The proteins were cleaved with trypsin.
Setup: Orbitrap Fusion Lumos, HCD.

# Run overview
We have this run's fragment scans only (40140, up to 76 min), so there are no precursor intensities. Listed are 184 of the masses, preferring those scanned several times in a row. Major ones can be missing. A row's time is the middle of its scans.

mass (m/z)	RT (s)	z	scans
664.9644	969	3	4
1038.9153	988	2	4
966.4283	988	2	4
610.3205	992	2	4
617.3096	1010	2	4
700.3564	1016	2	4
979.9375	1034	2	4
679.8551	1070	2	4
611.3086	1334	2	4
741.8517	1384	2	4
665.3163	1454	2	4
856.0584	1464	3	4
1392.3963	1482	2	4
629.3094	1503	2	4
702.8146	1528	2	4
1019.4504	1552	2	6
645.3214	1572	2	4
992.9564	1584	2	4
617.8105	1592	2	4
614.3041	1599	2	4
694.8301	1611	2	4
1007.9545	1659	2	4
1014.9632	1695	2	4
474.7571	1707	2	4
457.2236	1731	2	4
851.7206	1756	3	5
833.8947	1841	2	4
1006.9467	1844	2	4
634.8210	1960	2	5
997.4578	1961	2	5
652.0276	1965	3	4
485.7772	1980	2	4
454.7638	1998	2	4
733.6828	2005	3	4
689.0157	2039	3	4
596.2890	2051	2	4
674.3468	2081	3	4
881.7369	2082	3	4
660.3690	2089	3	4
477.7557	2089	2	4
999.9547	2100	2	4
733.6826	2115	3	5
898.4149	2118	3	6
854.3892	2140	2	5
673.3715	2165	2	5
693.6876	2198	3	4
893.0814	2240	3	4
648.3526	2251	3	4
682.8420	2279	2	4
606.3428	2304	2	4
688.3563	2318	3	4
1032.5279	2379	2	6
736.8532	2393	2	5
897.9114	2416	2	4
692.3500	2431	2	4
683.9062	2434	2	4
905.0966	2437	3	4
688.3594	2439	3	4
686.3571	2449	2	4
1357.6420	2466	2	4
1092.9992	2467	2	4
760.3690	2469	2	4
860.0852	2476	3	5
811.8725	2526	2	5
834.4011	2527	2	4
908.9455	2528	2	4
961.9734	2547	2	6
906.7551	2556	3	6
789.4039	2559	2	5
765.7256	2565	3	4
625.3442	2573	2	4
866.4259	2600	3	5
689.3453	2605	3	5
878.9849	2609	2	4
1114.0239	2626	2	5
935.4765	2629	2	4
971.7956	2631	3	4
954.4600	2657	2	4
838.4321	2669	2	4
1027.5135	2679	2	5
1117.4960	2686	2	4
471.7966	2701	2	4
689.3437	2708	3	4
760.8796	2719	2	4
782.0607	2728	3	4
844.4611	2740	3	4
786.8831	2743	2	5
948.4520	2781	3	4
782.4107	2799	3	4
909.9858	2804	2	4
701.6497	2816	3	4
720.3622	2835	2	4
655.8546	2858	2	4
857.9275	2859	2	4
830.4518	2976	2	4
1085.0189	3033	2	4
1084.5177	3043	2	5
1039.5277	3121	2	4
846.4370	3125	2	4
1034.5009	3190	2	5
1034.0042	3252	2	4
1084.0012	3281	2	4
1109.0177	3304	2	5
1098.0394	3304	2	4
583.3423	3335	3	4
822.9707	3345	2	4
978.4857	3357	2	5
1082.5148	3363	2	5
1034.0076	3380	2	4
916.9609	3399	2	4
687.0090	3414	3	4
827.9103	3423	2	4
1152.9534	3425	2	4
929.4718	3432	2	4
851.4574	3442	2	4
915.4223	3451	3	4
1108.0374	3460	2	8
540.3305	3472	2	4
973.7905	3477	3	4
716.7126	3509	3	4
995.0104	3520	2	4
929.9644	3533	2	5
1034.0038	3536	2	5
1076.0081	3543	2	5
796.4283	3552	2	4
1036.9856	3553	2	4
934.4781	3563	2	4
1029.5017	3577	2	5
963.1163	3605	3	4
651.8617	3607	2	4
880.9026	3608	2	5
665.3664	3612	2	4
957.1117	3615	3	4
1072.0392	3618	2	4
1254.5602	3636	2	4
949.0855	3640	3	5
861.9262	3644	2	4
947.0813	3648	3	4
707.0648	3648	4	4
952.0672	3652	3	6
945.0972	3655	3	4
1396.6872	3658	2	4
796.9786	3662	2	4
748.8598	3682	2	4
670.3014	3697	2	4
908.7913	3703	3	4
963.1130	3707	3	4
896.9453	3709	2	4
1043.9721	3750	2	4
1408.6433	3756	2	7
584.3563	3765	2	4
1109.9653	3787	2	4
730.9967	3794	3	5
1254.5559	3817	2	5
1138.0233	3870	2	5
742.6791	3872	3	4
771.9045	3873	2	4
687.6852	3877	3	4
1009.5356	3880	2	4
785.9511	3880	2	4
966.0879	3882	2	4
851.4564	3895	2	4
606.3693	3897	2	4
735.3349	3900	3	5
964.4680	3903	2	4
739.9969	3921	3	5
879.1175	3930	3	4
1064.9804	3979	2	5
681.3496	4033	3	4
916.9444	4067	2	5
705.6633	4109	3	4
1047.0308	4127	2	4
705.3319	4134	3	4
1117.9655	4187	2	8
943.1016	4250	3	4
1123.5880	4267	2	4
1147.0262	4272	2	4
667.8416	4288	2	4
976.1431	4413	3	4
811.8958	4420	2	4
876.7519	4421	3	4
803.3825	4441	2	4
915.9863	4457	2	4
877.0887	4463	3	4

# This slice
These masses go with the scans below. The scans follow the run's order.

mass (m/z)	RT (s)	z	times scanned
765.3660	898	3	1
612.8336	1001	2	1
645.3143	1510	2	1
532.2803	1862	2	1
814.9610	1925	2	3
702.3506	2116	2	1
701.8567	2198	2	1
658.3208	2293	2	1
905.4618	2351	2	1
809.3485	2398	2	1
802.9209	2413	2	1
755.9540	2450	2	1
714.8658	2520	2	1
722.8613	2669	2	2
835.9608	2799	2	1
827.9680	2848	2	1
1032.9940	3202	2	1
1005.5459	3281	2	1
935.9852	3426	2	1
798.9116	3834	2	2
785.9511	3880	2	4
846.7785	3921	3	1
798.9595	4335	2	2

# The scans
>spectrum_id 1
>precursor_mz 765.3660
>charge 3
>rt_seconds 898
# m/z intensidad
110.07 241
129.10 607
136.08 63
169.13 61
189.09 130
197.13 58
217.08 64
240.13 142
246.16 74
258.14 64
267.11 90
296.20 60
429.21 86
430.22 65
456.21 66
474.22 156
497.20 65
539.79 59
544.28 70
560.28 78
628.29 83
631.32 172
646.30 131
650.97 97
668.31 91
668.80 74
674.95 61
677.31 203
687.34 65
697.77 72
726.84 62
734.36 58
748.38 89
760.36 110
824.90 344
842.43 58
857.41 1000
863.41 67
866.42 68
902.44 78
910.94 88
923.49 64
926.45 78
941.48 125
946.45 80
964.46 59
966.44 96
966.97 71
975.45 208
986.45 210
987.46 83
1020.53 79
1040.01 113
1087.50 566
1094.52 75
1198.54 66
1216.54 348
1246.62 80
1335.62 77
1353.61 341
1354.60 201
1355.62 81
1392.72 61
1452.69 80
Top hit: SEKEATPVVHETEPESGSQPR [confident, 99%]
Interpreted peaks: 110.07 (imm. H); 169.13 (int PV-28); 189.09 (a2); 197.13 (int PV); 217.08 (b2); 240.13 (int EK-18); 258.14 (int EK); 267.11 (int HE); 296.20 (int PVV); 429.21 (y8^2); 456.21 (b4-18); 474.22 (b4); 497.20 (int HETE); 539.79 (b10^2); 544.28 (y5); 628.29 (b6-18); 631.32 (y6); 646.30 (b6); 668.31 (y12-18^2); 668.80 (y12-17^2); 677.31 (y12^2); 726.84 (y13^2); 760.36 (y7); 824.90 (y15^2); 842.43 (b8); 857.41 (y8); 866.42 (y16-18^2); 902.44 (y17-17^2); 910.94 (y17^2); 923.49 (b9-18); 941.48 (b9); 966.44 (y18-18^2); 966.97 (y18-17^2); 975.45 (y18^2); 986.45 (y9); 1087.50 (y10); 1198.54 (y11-18); 1216.54 (y11); 1353.61 (y12); 1452.69 (y13)

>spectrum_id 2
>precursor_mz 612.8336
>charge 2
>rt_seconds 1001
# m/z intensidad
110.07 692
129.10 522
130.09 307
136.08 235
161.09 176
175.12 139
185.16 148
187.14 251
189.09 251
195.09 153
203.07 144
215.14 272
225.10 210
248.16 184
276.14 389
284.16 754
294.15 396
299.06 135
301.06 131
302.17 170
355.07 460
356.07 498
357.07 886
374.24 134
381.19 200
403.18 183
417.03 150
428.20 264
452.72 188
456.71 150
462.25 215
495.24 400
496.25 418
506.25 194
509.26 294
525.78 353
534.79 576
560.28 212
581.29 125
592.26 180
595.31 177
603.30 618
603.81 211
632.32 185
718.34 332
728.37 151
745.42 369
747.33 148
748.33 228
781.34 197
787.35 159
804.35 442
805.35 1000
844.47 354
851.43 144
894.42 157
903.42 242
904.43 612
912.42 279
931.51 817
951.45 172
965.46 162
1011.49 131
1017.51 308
Top hit: GVHSVIEENIK [confident, 99%]
Interpreted peaks: 110.07 (imm. H); 129.10 (a2); 130.09 (y1-17); 276.14 (b3-18); 294.15 (b3); 374.24 (y3); 381.19 (b4); 462.25 (b5-18); 525.78 (y9-18^2); 534.79 (y9^2); 632.32 (y5); 844.47 (y7); 851.43 (b8); 931.51 (y8); 965.46 (b9)

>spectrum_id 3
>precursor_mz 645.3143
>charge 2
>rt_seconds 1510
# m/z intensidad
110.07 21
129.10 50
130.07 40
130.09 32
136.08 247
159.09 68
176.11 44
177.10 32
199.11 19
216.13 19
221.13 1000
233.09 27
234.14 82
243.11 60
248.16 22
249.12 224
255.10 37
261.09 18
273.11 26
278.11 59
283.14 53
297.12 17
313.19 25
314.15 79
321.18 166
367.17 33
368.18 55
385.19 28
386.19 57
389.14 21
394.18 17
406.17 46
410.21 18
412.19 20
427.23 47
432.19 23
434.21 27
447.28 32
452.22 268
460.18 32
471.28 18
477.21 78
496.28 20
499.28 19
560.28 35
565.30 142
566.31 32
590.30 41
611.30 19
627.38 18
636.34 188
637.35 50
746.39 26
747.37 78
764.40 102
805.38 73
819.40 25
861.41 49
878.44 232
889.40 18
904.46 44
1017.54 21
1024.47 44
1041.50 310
Top hit: TFYNQAIMSSK [confident, 99%]
Interpreted peaks: 129.10 (y1-18); 130.09 (y1-17); 136.08 (imm. Y); 216.13 (y2-18); 221.13 (a2); 234.14 (y2); 243.11 (int NQ); 249.12 (b2); 278.11 (int YN); 313.19 (int QAI); 314.15 (int NQA); 321.18 (y3); 394.18 (b3-18); 406.17 (int YNQ); 412.19 (b3); 427.23 (int NQAI); 434.21 (y4-18); 452.22 (y4); 477.21 (int YNQA); 565.30 (y5); 636.34 (y6); 746.39 (y7-18); 747.37 (y7-17); 764.40 (y7); 861.41 (y8-17); 878.44 (y8); 1024.47 (y9-17); 1041.50 (y9)

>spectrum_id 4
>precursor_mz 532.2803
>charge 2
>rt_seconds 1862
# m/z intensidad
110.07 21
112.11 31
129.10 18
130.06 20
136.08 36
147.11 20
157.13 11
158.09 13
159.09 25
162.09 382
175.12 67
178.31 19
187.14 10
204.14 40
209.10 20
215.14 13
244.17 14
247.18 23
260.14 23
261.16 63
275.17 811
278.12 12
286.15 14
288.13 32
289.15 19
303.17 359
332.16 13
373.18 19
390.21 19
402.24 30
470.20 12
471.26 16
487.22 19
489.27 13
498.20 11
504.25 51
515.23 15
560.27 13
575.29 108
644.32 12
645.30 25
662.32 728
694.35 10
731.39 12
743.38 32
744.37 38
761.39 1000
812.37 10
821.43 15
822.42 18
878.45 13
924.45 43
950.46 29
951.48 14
Top hit: [+26.0157]-IYVSANSGAR [probable, 85%] / another sequence or form [unlikely, 15%]
Interpreted peaks: 112.11 (a1); 136.08 (imm. Y); 158.09 (y1-17); 175.12 (y1); 275.17 (a2); 286.15 (y3-17); 303.17 (b2); 373.18 (y4-17); 390.21 (y4); 402.24 (b3); 471.26 (b4-18); 487.22 (y5-17); 489.27 (b4); 504.25 (y5); 575.29 (y6); 644.32 (y7-18); 645.30 (y7-17); 662.32 (y7); 743.38 (b7-18); 761.39 (b7); 924.45 (y9)

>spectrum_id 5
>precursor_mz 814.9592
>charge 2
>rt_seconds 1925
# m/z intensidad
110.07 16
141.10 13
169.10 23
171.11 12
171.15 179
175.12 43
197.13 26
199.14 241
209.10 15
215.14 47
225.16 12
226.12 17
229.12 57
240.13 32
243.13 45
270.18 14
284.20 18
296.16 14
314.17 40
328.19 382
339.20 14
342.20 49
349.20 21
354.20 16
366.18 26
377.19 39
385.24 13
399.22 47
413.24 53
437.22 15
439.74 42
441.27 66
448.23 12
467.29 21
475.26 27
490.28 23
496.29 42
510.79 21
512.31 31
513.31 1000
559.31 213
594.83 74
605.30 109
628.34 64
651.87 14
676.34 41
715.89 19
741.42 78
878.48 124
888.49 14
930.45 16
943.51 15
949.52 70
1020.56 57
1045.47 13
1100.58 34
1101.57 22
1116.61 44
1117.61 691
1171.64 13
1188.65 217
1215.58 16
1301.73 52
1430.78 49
Top hit: VVEIAPAAHLDPQLR [confident, 99%]
Interpreted peaks: 110.07 (imm. H); 141.10 (int AP-28); 169.10 (int AP); 171.15 (a2); 175.12 (y1); 199.14 (b2); 209.10 (int AH); 215.14 (int EI-28); 226.12 (int PQ); 229.12 (int VE); 240.13 (int APA); 243.13 (int EI); 296.16 (int EIA-18); 314.17 (int EIA); 328.19 (b3); 339.20 (int PQL); 342.20 (int VEI); 366.18 (int HLD); 377.19 (int PAAH); 413.24 (int VEIA); 437.22 (int AHLD); 439.74 (y7^2); 441.27 (b4); 475.26 (y8^2); 490.28 (int PAAHL); 496.29 (y4-17); 510.79 (y9^2); 512.31 (b5); 513.31 (y4); 559.31 (y10^2); 594.83 (y11^2); 605.30 (int PAAHLD); 628.34 (y5); 715.89 (y13^2); 741.42 (y6); 878.48 (y7); 888.49 (b9); 949.52 (y8); 1020.56 (y9); 1100.58 (y10-17); 1116.61 (b11); 1117.61 (y10); 1188.65 (y11); 1301.73 (y12); 1430.78 (y13)

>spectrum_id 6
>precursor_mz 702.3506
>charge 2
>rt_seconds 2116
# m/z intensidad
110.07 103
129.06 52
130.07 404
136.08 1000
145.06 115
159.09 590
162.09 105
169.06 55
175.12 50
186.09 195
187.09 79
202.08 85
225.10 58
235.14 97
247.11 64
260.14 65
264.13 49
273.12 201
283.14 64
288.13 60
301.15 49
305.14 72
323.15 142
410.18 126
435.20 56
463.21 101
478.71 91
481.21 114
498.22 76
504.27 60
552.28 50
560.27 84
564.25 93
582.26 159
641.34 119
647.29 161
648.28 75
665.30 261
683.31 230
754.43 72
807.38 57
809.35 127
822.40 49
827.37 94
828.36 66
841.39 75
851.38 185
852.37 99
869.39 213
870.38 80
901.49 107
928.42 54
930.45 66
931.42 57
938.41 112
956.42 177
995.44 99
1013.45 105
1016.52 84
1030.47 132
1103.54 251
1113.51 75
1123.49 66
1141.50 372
Top hit: NSVSN[+0.9840]FLHSLER [probable, 90%]
Interpreted peaks: 110.07 (imm. H); 175.12 (y1); 202.08 (b2); 283.14 (b3-18); 301.15 (b3); 504.27 (y4); 552.28 (y9^2); 641.34 (y5); 754.43 (y6); 901.49 (y7); 1016.52 (y8); 1103.54 (y9)

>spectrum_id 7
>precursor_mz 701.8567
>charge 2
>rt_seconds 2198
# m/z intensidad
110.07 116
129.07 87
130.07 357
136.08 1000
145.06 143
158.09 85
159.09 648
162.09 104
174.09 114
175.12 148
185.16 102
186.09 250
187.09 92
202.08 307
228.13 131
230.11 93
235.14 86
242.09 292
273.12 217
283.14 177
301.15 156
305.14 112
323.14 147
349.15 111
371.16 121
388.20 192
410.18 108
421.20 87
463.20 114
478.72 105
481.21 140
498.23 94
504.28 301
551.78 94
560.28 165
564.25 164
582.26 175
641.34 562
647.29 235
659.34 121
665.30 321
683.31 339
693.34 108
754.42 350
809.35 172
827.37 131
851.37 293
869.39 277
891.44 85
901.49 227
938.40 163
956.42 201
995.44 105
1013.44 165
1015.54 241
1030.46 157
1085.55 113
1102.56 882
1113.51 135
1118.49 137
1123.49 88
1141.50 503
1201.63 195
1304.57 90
Compared with scan 6, the neutral mass is about 0.99 Da lighter. Shared peaks include that scan's b2, b3, y1, y4, y5, y6 and y7. Moved by the same mass, divided by the ion's charge: that scan's y8 to 1015.54, y9 to 1102.56, y9^2 to 551.78.
Top hit: NSVSNFLHSLER [confident, 99%]
Interpreted peaks: 110.07 (imm. H); 158.09 (y1-17); 174.09 (a2); 175.12 (y1); 202.08 (b2); 283.14 (b3-18); 301.15 (b3); 349.15 (int SNF); 371.16 (b4-17); 504.28 (y4); 551.78 (y9^2); 641.34 (y5); 693.34 (precursor-17^2); 754.42 (y6); 901.49 (y7); 1015.54 (y8); 1085.55 (y9-17); 1102.56 (y9); 1201.63 (y10)

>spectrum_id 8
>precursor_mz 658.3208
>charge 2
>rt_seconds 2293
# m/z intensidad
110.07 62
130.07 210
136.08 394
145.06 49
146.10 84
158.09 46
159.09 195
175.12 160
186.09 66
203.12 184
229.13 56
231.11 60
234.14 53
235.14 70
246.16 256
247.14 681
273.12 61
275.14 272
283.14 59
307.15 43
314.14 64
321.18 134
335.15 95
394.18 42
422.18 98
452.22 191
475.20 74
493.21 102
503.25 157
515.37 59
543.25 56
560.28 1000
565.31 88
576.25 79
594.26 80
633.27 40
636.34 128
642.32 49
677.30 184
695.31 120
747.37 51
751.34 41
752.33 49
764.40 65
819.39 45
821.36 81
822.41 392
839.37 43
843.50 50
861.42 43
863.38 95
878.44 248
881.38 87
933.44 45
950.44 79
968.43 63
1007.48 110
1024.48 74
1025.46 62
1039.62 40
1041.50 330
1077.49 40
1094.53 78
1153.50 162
Against scan 3, the neutral mass is about 26.01 Da heavier. The peaks in common include that scan's y2, y3, y4, y5, y6, y7, y8 and y9. Shifted by that mass: scan 3's b2 to 275.14.
Top hit: [+26.0157]-TFYNQAIMSSK [likely, 75%] / another sequence or form [unlikely, 25%]
Interpreted peaks: 136.08 (imm. Y); 234.14 (y2); 247.14 (a2); 275.14 (b2); 314.14 (int NQA); 321.18 (y3); 452.22 (y4); 565.31 (y5); 636.34 (y6); 747.37 (y7-17); 751.34 (b6); 764.40 (y7); 861.42 (y8-17); 878.44 (y8); 1024.48 (y9-17); 1041.50 (y9)

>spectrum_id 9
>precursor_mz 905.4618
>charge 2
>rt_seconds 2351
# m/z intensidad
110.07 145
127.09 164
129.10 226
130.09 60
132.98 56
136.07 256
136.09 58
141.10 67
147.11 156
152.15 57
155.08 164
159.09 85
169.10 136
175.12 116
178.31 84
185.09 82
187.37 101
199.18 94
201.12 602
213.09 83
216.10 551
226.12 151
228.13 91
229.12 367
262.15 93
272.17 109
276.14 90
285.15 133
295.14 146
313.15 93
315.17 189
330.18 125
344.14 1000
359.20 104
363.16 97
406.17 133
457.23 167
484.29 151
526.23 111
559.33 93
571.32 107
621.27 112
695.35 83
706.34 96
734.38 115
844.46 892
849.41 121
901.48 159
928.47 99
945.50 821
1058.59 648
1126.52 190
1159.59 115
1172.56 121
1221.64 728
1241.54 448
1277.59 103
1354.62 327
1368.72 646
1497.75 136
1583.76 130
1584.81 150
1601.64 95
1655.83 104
Top hit: GPASQFYITPSTSLSPR selected as M+1 [likely, 65%] / GPASQ[+0.9840]FYITPSTSLSPR [unlikely, 25%]
A deamidated peptide is hard to tell from a heavier isotope of the unmodified one.
Interpreted peaks for the leading candidate: 127.09 (a2); 136.07 (imm. Y); 155.08 (b2); 175.12 (y1); 226.12 (b3); 272.17 (y2); 285.15 (a4); 295.14 (b4-18); 313.15 (b4); 359.20 (y3); 526.23 (int SQFY); 844.46 (y8); 928.47 (y9-17); 945.50 (y9); 1058.59 (y10); 1221.64 (y11); 1368.72 (y12)

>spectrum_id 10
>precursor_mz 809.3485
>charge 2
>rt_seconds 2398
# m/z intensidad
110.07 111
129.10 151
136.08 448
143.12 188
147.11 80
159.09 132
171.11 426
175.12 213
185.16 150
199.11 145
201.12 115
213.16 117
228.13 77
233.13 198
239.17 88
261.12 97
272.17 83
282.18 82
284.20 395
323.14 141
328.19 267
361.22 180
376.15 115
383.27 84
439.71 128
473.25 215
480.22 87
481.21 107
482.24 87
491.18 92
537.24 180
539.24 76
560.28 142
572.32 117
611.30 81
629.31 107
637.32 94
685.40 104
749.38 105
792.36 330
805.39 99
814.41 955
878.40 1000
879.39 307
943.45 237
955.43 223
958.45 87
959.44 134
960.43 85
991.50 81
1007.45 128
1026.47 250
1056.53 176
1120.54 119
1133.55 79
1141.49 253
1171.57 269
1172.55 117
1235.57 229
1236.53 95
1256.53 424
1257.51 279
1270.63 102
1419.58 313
Top hit: TPYDDAYYFYGSR [confident, 99%]
Interpreted peaks: 136.08 (imm. Y); 171.11 (a2); 175.12 (y1); 199.11 (b2); 376.15 (int PYD); 482.24 (y4); 491.18 (int PYDD); 611.30 (y5-18); 629.31 (y5); 792.36 (y6); 955.43 (y7); 1026.47 (y8); 1141.49 (y9); 1256.53 (y10); 1419.58 (y11)
Apparently also in the isolation window: AVLVDLEPGTM[+15.9949]DSVR (2+, m/z 809.41): 284.20 (b3); 361.22 (y3); 383.27 (b4); 878.40 (y8); 1007.45 (y9); 1120.54 (y10)

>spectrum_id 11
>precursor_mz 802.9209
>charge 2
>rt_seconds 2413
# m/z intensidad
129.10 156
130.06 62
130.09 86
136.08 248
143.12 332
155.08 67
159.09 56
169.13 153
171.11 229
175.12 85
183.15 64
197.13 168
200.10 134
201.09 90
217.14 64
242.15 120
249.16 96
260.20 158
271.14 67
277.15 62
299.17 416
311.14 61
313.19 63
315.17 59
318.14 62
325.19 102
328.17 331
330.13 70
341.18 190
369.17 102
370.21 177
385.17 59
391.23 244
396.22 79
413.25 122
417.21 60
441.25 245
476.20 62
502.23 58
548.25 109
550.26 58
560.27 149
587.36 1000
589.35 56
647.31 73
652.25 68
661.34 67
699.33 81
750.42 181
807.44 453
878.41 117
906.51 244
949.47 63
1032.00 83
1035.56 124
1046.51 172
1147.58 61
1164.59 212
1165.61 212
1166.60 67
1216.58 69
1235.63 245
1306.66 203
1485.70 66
Top hit: GLQAAEEVGYPVMIK [confident, 99%]
Interpreted peaks: 129.10 (y1-18); 130.09 (y1-17); 136.08 (imm. Y); 143.12 (a2); 169.13 (int PV-28); 171.11 (b2); 197.13 (int PV); 200.10 (int QA); 201.09 (int AE); 242.15 (int LQ); 260.20 (y2); 271.14 (int QAA); 299.17 (b3); 313.19 (int LQA); 318.14 (int GYP); 328.17 (int PVM); 330.13 (int AEE); 370.21 (b4); 391.23 (y3); 417.21 (int VGYP); 441.25 (int PVMI); 587.36 (y5); 699.33 (b7); 750.42 (y6); 807.44 (y7); 906.51 (y8); 1035.56 (y9); 1147.58 (y10-17); 1164.59 (y10); 1235.63 (y11); 1306.66 (y12)

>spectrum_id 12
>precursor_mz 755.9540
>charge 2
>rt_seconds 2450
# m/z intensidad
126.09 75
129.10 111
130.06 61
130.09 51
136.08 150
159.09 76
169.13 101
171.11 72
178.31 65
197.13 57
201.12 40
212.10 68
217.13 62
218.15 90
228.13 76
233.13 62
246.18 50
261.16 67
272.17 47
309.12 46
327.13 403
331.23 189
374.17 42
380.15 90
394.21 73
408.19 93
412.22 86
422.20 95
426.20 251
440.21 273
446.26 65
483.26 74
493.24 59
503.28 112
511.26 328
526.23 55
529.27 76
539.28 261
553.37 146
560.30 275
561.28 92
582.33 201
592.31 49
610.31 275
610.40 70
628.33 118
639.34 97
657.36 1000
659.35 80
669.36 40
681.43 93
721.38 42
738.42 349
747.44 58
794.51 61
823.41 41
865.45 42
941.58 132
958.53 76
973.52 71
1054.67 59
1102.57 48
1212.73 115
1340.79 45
Top hit: [+42.0106]-KQGTIFLAGPPLVK [probable, 85%] / another sequence or form [unlikely, 15%]
Interpreted peaks: 129.10 (y1-18); 130.09 (y1-17); 171.11 (b1); 246.18 (y2); 440.21 (b4-17); 553.37 (y5); 610.40 (y6); 681.43 (y7); 747.44 (precursor-17^2); 794.51 (y8); 941.58 (y9); 958.53 (b9); 1054.67 (y10); 1212.73 (y12); 1340.79 (y13)

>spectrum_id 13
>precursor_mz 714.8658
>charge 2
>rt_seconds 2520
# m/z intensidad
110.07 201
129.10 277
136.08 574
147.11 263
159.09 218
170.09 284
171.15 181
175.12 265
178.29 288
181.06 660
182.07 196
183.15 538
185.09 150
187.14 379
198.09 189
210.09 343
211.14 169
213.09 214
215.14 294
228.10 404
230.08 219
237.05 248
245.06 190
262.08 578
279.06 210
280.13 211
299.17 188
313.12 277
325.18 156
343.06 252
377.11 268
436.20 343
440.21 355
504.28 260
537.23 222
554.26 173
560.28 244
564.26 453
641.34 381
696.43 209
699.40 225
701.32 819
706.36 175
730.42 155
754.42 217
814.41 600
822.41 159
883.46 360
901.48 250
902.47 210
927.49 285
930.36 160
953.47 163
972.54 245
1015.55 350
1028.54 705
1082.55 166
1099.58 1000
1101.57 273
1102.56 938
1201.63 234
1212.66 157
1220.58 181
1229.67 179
Against scan 7, this peptide measures about 26.02 Da heavier. Shared peaks include that scan's y1, y4, y5, y6, y7, y9 and y10. Shifted by that mass: that scan's b2 to 228.10.
Top hit: [+26.0157]-NSVSNFLHSLER [likely, 70%] / another sequence or form [unlikely, 30%]
Interpreted peaks: 110.07 (imm. H); 175.12 (y1); 210.09 (b2-18); 228.10 (b2); 299.17 (a3); 504.28 (y4); 641.34 (y5); 706.36 (precursor-17^2); 754.42 (y6); 901.48 (y7); 1102.56 (y9); 1201.63 (y10)

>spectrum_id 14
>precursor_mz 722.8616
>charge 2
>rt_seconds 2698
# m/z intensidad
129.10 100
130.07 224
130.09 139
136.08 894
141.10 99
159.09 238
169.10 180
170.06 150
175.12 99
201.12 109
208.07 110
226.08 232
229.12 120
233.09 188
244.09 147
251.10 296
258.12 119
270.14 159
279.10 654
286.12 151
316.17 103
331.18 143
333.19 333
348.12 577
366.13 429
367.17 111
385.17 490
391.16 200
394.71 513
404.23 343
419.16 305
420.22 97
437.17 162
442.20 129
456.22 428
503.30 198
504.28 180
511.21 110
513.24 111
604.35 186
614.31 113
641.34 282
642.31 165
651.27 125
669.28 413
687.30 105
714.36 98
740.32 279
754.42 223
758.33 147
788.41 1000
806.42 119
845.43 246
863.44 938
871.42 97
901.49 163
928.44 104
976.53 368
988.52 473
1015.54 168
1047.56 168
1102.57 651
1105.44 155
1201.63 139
Top hit: [+42.0106]-NSVSNFLHSLER [unlikely, 25%] / another sequence or form [likely, 75%]
Interpreted peaks: 175.12 (y1); 226.08 (b2-18); 244.09 (b2); 504.28 (y4); 641.34 (y5); 714.36 (precursor-17^2); 754.42 (y6); 901.49 (y7); 1015.54 (y8); 1102.57 (y9); 1201.63 (y10)

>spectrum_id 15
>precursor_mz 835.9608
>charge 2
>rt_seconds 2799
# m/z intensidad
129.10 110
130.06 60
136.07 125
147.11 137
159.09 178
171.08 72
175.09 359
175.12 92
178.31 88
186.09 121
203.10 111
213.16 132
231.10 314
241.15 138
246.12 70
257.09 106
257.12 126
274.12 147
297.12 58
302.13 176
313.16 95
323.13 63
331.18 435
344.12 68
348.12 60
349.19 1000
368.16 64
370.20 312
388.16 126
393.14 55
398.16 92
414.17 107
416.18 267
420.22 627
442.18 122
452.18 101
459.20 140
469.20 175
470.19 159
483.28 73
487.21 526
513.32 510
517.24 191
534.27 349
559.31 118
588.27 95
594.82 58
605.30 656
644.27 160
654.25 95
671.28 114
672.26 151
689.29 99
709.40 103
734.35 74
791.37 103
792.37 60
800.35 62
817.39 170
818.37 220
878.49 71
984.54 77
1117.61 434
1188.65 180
Relative to scan 5, the neutral mass is about 42.00 Da heavier. Recurring here: that scan's y1, y4, y7, y10, y10^2, y11 and y11^2. Shifted by that mass: scan 5's b2 to 241.15, b3 to 370.20, b4 to 483.28.
Top hit: [+42.0106]-VVEIAPAAHLDPQLR [likely, 75%] / another sequence or form [unlikely, 25%]
Interpreted peaks: 175.12 (y1); 213.16 (a2); 241.15 (b2); 370.20 (b3); 483.28 (b4); 513.32 (y4); 559.31 (y10^2); 594.82 (y11^2); 878.49 (y7); 1117.61 (y10); 1188.65 (y11)

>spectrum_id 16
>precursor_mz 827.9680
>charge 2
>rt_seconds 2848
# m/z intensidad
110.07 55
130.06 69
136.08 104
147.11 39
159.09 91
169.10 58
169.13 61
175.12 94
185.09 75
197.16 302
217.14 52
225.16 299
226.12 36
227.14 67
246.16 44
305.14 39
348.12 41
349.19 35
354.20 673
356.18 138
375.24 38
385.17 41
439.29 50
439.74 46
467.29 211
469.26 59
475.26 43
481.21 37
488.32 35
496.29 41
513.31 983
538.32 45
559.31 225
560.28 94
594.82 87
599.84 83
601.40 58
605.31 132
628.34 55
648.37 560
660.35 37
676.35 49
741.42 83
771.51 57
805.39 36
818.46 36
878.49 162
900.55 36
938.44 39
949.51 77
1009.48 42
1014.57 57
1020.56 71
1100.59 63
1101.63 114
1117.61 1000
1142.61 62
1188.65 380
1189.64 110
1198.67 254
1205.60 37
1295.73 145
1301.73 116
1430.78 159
Relative to scan 5, this peptide measures about 26.02 Da heavier. Recurring here: that scan's y8^2, y9, y10, y10^2, y11, y11^2, y12 and y13. Moved by the same mass: scan 5's b2 to 225.16, b3 to 354.20, b4 to 467.29, b5 to 538.32, b11 to 1142.61.
Top hit: [+26.0157]-VVEIAPAAHLDPQLR [probable, 85%] / another sequence or form [unlikely, 15%]
Interpreted peaks: 110.07 (imm. H); 169.10 (int AP); 175.12 (y1); 197.16 (a2); 225.16 (b2); 226.12 (int PQ); 354.20 (b3); 439.29 (a4); 439.74 (y7^2); 467.29 (b4); 475.26 (y8^2); 496.29 (y4-17); 513.31 (y4); 538.32 (b5); 559.31 (y10^2); 594.82 (y11^2); 605.31 (int PAAHLD); 628.34 (y5); 741.42 (y6); 878.49 (y7); 949.51 (y8); 1020.56 (y9); 1100.59 (y10-17); 1117.61 (y10); 1142.61 (b11); 1188.65 (y11); 1301.73 (y12); 1430.78 (y13)

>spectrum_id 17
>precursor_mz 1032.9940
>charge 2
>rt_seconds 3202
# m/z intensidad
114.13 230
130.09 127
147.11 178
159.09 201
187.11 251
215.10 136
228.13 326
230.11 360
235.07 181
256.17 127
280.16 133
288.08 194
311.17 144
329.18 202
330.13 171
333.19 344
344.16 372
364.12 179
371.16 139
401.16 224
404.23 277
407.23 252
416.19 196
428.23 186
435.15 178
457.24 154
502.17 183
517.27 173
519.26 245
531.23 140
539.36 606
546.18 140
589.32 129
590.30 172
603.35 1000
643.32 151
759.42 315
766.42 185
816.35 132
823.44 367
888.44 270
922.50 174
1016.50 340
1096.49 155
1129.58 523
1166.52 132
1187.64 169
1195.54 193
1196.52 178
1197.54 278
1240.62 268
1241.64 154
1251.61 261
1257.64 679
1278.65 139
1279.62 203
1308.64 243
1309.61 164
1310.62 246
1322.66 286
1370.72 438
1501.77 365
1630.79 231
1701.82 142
Top hit: DVDDGLQAAEEVGYPVM[+15.9949]IK [likely, 75%] / another sequence or form [unlikely, 25%]
Interpreted peaks: 130.09 (y1-17); 147.11 (y1); 187.11 (a2); 215.10 (b2); 288.08 (int DDG); 330.13 (b3); 344.16 (int PVM[+15.9949]); 401.16 (int DDGL); 407.23 (y3); 457.24 (int PVM[+15.9949]I); 502.17 (b5); 517.27 (y9-18^2); 539.36 (y5-64); 603.35 (y5); 766.42 (y6); 823.44 (y7); 922.50 (y8); 1251.61 (y11); 1322.66 (y12)

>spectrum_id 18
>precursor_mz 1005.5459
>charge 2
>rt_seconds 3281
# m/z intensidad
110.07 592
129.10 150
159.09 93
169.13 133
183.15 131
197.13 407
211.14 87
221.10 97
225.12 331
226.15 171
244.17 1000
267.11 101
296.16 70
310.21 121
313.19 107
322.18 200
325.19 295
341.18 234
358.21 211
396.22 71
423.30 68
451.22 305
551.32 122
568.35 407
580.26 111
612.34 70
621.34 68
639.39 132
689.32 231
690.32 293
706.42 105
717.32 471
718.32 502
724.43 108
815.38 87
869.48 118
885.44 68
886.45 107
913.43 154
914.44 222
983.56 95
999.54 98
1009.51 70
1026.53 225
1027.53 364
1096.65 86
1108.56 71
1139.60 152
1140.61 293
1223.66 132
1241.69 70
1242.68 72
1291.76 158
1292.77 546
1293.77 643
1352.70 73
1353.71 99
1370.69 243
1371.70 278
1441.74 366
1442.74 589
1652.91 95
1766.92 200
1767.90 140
Top hit: unknown

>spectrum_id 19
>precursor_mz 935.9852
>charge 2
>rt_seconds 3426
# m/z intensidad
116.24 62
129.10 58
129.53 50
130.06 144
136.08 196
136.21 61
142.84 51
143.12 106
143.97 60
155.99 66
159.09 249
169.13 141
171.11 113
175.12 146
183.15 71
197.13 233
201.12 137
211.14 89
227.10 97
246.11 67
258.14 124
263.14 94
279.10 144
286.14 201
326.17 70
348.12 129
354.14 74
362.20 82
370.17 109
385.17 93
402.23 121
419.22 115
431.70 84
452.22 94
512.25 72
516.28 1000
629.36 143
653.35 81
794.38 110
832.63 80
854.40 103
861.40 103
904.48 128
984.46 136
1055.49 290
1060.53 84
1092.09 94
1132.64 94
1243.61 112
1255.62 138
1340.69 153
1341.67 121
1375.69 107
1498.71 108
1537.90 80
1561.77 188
Top hit: VPIWDQDIQFLPGSQK [confident, 99%]
Interpreted peaks: 129.10 (y1-18); 159.09 (imm. W); 169.13 (a2); 197.13 (b2); 258.14 (y2-17); 362.20 (y3); 419.22 (y4); 512.25 (int PIWD); 516.28 (y5); 629.36 (y6); 854.40 (b7); 904.48 (y8); 1243.61 (y11-17); 1375.69 (y12); 1561.77 (y13)

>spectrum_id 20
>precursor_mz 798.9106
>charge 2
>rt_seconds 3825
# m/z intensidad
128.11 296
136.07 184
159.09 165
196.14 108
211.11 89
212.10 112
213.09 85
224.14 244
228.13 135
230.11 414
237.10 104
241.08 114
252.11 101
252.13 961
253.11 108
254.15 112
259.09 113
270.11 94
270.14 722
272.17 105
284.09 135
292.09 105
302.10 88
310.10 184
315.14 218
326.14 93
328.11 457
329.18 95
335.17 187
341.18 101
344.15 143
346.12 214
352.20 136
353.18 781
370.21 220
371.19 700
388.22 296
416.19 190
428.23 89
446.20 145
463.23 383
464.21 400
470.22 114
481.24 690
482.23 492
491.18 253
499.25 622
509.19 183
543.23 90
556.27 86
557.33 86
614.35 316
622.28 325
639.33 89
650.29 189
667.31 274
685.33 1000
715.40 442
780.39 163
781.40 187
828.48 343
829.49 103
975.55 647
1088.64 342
Top hit: [+42.0106]-DTSYLFITGPDVVK [likely, 80%] / another sequence or form [unlikely, 20%]
Interpreted peaks: 136.07 (imm. Y); 241.08 (b2-18); 259.09 (b2); 270.11 (int GPD); 328.11 (b3-18); 346.12 (b3); 491.18 (b4-18); 509.19 (b4); 557.33 (y5); 614.35 (y6); 622.28 (b5); 715.40 (y7); 828.48 (y8); 975.55 (y9); 1088.64 (y10)

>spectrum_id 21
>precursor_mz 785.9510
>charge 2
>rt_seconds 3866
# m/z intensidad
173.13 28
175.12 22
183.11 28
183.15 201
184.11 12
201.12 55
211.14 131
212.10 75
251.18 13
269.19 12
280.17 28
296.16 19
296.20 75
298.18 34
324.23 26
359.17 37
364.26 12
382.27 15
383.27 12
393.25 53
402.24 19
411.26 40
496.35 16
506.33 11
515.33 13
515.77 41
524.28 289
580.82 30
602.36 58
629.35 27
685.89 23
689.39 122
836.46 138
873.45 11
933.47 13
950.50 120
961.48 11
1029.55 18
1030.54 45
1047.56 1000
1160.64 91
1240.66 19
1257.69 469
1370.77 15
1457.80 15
Top hit: ISLPLPNFSSLNLR [confident, 99%]
Interpreted peaks: 173.13 (a2); 175.12 (y1); 183.11 (b2-18); 183.15 (int LP-28); 184.11 (int PN-28); 201.12 (b2); 211.14 (int LP); 212.10 (int PN); 280.17 (int SLP-18); 296.20 (b3-18); 298.18 (int SLP); 324.23 (int LPL); 359.17 (int PNF); 383.27 (a4); 393.25 (b4-18); 402.24 (y3); 411.26 (b4); 506.33 (b5-18); 515.33 (y4); 515.77 (y9-17^2); 524.28 (y9^2); 580.82 (y10^2); 602.36 (y5); 629.35 (y11^2); 685.89 (y12^2); 689.39 (y6); 836.46 (y7); 933.47 (y8-17); 950.50 (y8); 1029.55 (y9-18); 1030.54 (y9-17); 1047.56 (y9); 1160.64 (y10); 1240.66 (y11-17); 1257.69 (y11); 1370.77 (y12); 1457.80 (y13)

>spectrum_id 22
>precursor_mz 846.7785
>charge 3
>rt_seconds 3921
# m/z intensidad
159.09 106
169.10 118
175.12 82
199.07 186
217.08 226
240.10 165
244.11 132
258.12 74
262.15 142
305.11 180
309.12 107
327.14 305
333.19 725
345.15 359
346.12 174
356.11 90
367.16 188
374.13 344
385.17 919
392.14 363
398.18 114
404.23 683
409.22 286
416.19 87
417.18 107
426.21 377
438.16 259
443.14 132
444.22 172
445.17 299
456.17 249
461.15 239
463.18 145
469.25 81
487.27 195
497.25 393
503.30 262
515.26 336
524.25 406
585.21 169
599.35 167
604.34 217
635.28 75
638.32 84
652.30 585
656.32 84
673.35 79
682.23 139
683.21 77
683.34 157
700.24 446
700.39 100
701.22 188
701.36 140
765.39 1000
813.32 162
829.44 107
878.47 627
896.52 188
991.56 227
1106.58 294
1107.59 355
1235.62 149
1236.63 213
Top hit: QAIINDLMQLTAENSPVTPVGAQK [possible, 60%] / another sequence or form [possible, 40%]
Interpreted peaks: 599.35 (y6); 638.32 (b6-17); 700.39 (y7); 896.52 (y9)

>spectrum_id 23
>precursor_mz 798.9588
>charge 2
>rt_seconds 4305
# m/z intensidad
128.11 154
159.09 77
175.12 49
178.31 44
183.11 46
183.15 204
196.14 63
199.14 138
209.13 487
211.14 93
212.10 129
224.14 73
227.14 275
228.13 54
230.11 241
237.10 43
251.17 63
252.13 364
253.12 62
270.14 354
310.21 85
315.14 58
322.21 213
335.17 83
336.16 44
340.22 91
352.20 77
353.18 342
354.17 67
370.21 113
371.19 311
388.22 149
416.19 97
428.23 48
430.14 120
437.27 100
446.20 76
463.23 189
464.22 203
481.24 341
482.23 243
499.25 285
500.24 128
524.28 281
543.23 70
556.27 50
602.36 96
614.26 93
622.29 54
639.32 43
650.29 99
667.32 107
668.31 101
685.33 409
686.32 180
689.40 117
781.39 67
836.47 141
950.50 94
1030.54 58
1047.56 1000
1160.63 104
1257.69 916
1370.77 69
Relative to scan 21, the neutral mass is about 26.02 Da heavier. Shared peaks include that scan's y6, y7, y8, y9, y9^2, y10, y11 and y12. Moved by the same mass: that scan's b2 to 227.14, b4 to 437.27.
Top hit: [+26.0157]-ISLPLPNFSSLNLR [probable, 85%] / another sequence or form [unlikely, 15%]
Interpreted peaks: 175.12 (y1); 199.14 (a2); 209.13 (b2-18); 227.14 (b2); 322.21 (b3-18); 340.22 (b3); 437.27 (b4); 446.20 (int PNFS); 524.28 (y9^2); 602.36 (y5); 689.40 (y6); 836.47 (y7); 950.50 (y8); 1030.54 (y9-17); 1047.56 (y9); 1160.63 (y10); 1257.69 (y11); 1370.77 (y12)

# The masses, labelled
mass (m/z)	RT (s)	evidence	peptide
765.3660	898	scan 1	SEKEATPVVHETEPESGSQPR
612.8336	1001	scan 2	GVHSVIEENIK
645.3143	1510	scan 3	TFYNQAIMSSK
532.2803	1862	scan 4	[+26.0157]-IYVSANSGAR
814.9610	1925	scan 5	VVEIAPAAHLDPQLR
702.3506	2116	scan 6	NSVSN[+0.9840]FLHSLER
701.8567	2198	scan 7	NSVSNFLHSLER
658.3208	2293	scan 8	[+26.0157]-TFYNQAIMSSK (uncertain)
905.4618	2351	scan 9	GPASQFYITPSTSLSPR selected as M+1 (uncertain)
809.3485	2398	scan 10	TPYDDAYYFYGSR
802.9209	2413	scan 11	GLQAAEEVGYPVMIK
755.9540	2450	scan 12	[+42.0106]-KQGTIFLAGPPLVK
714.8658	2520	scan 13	[+26.0157]-NSVSNFLHSLER (uncertain)
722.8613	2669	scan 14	[+42.0106]-NSVSNFLHSLER (only a guess)
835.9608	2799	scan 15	[+42.0106]-VVEIAPAAHLDPQLR (uncertain)
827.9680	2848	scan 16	[+26.0157]-VVEIAPAAHLDPQLR
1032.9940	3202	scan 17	DVDDGLQAAEEVGYPVM[+15.9949]IK (uncertain)
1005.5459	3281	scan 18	unlabelled
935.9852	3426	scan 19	VPIWDQDIQFLPGSQK
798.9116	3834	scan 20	[+42.0106]-DTSYLFITGPDVVK (uncertain)
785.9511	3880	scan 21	ISLPLPNFSSLNLR
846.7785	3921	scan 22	QAIINDLMQLTAENSPVTPVGAQK (uncertain)
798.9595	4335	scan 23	[+26.0157]-ISLPLPNFSSLNLR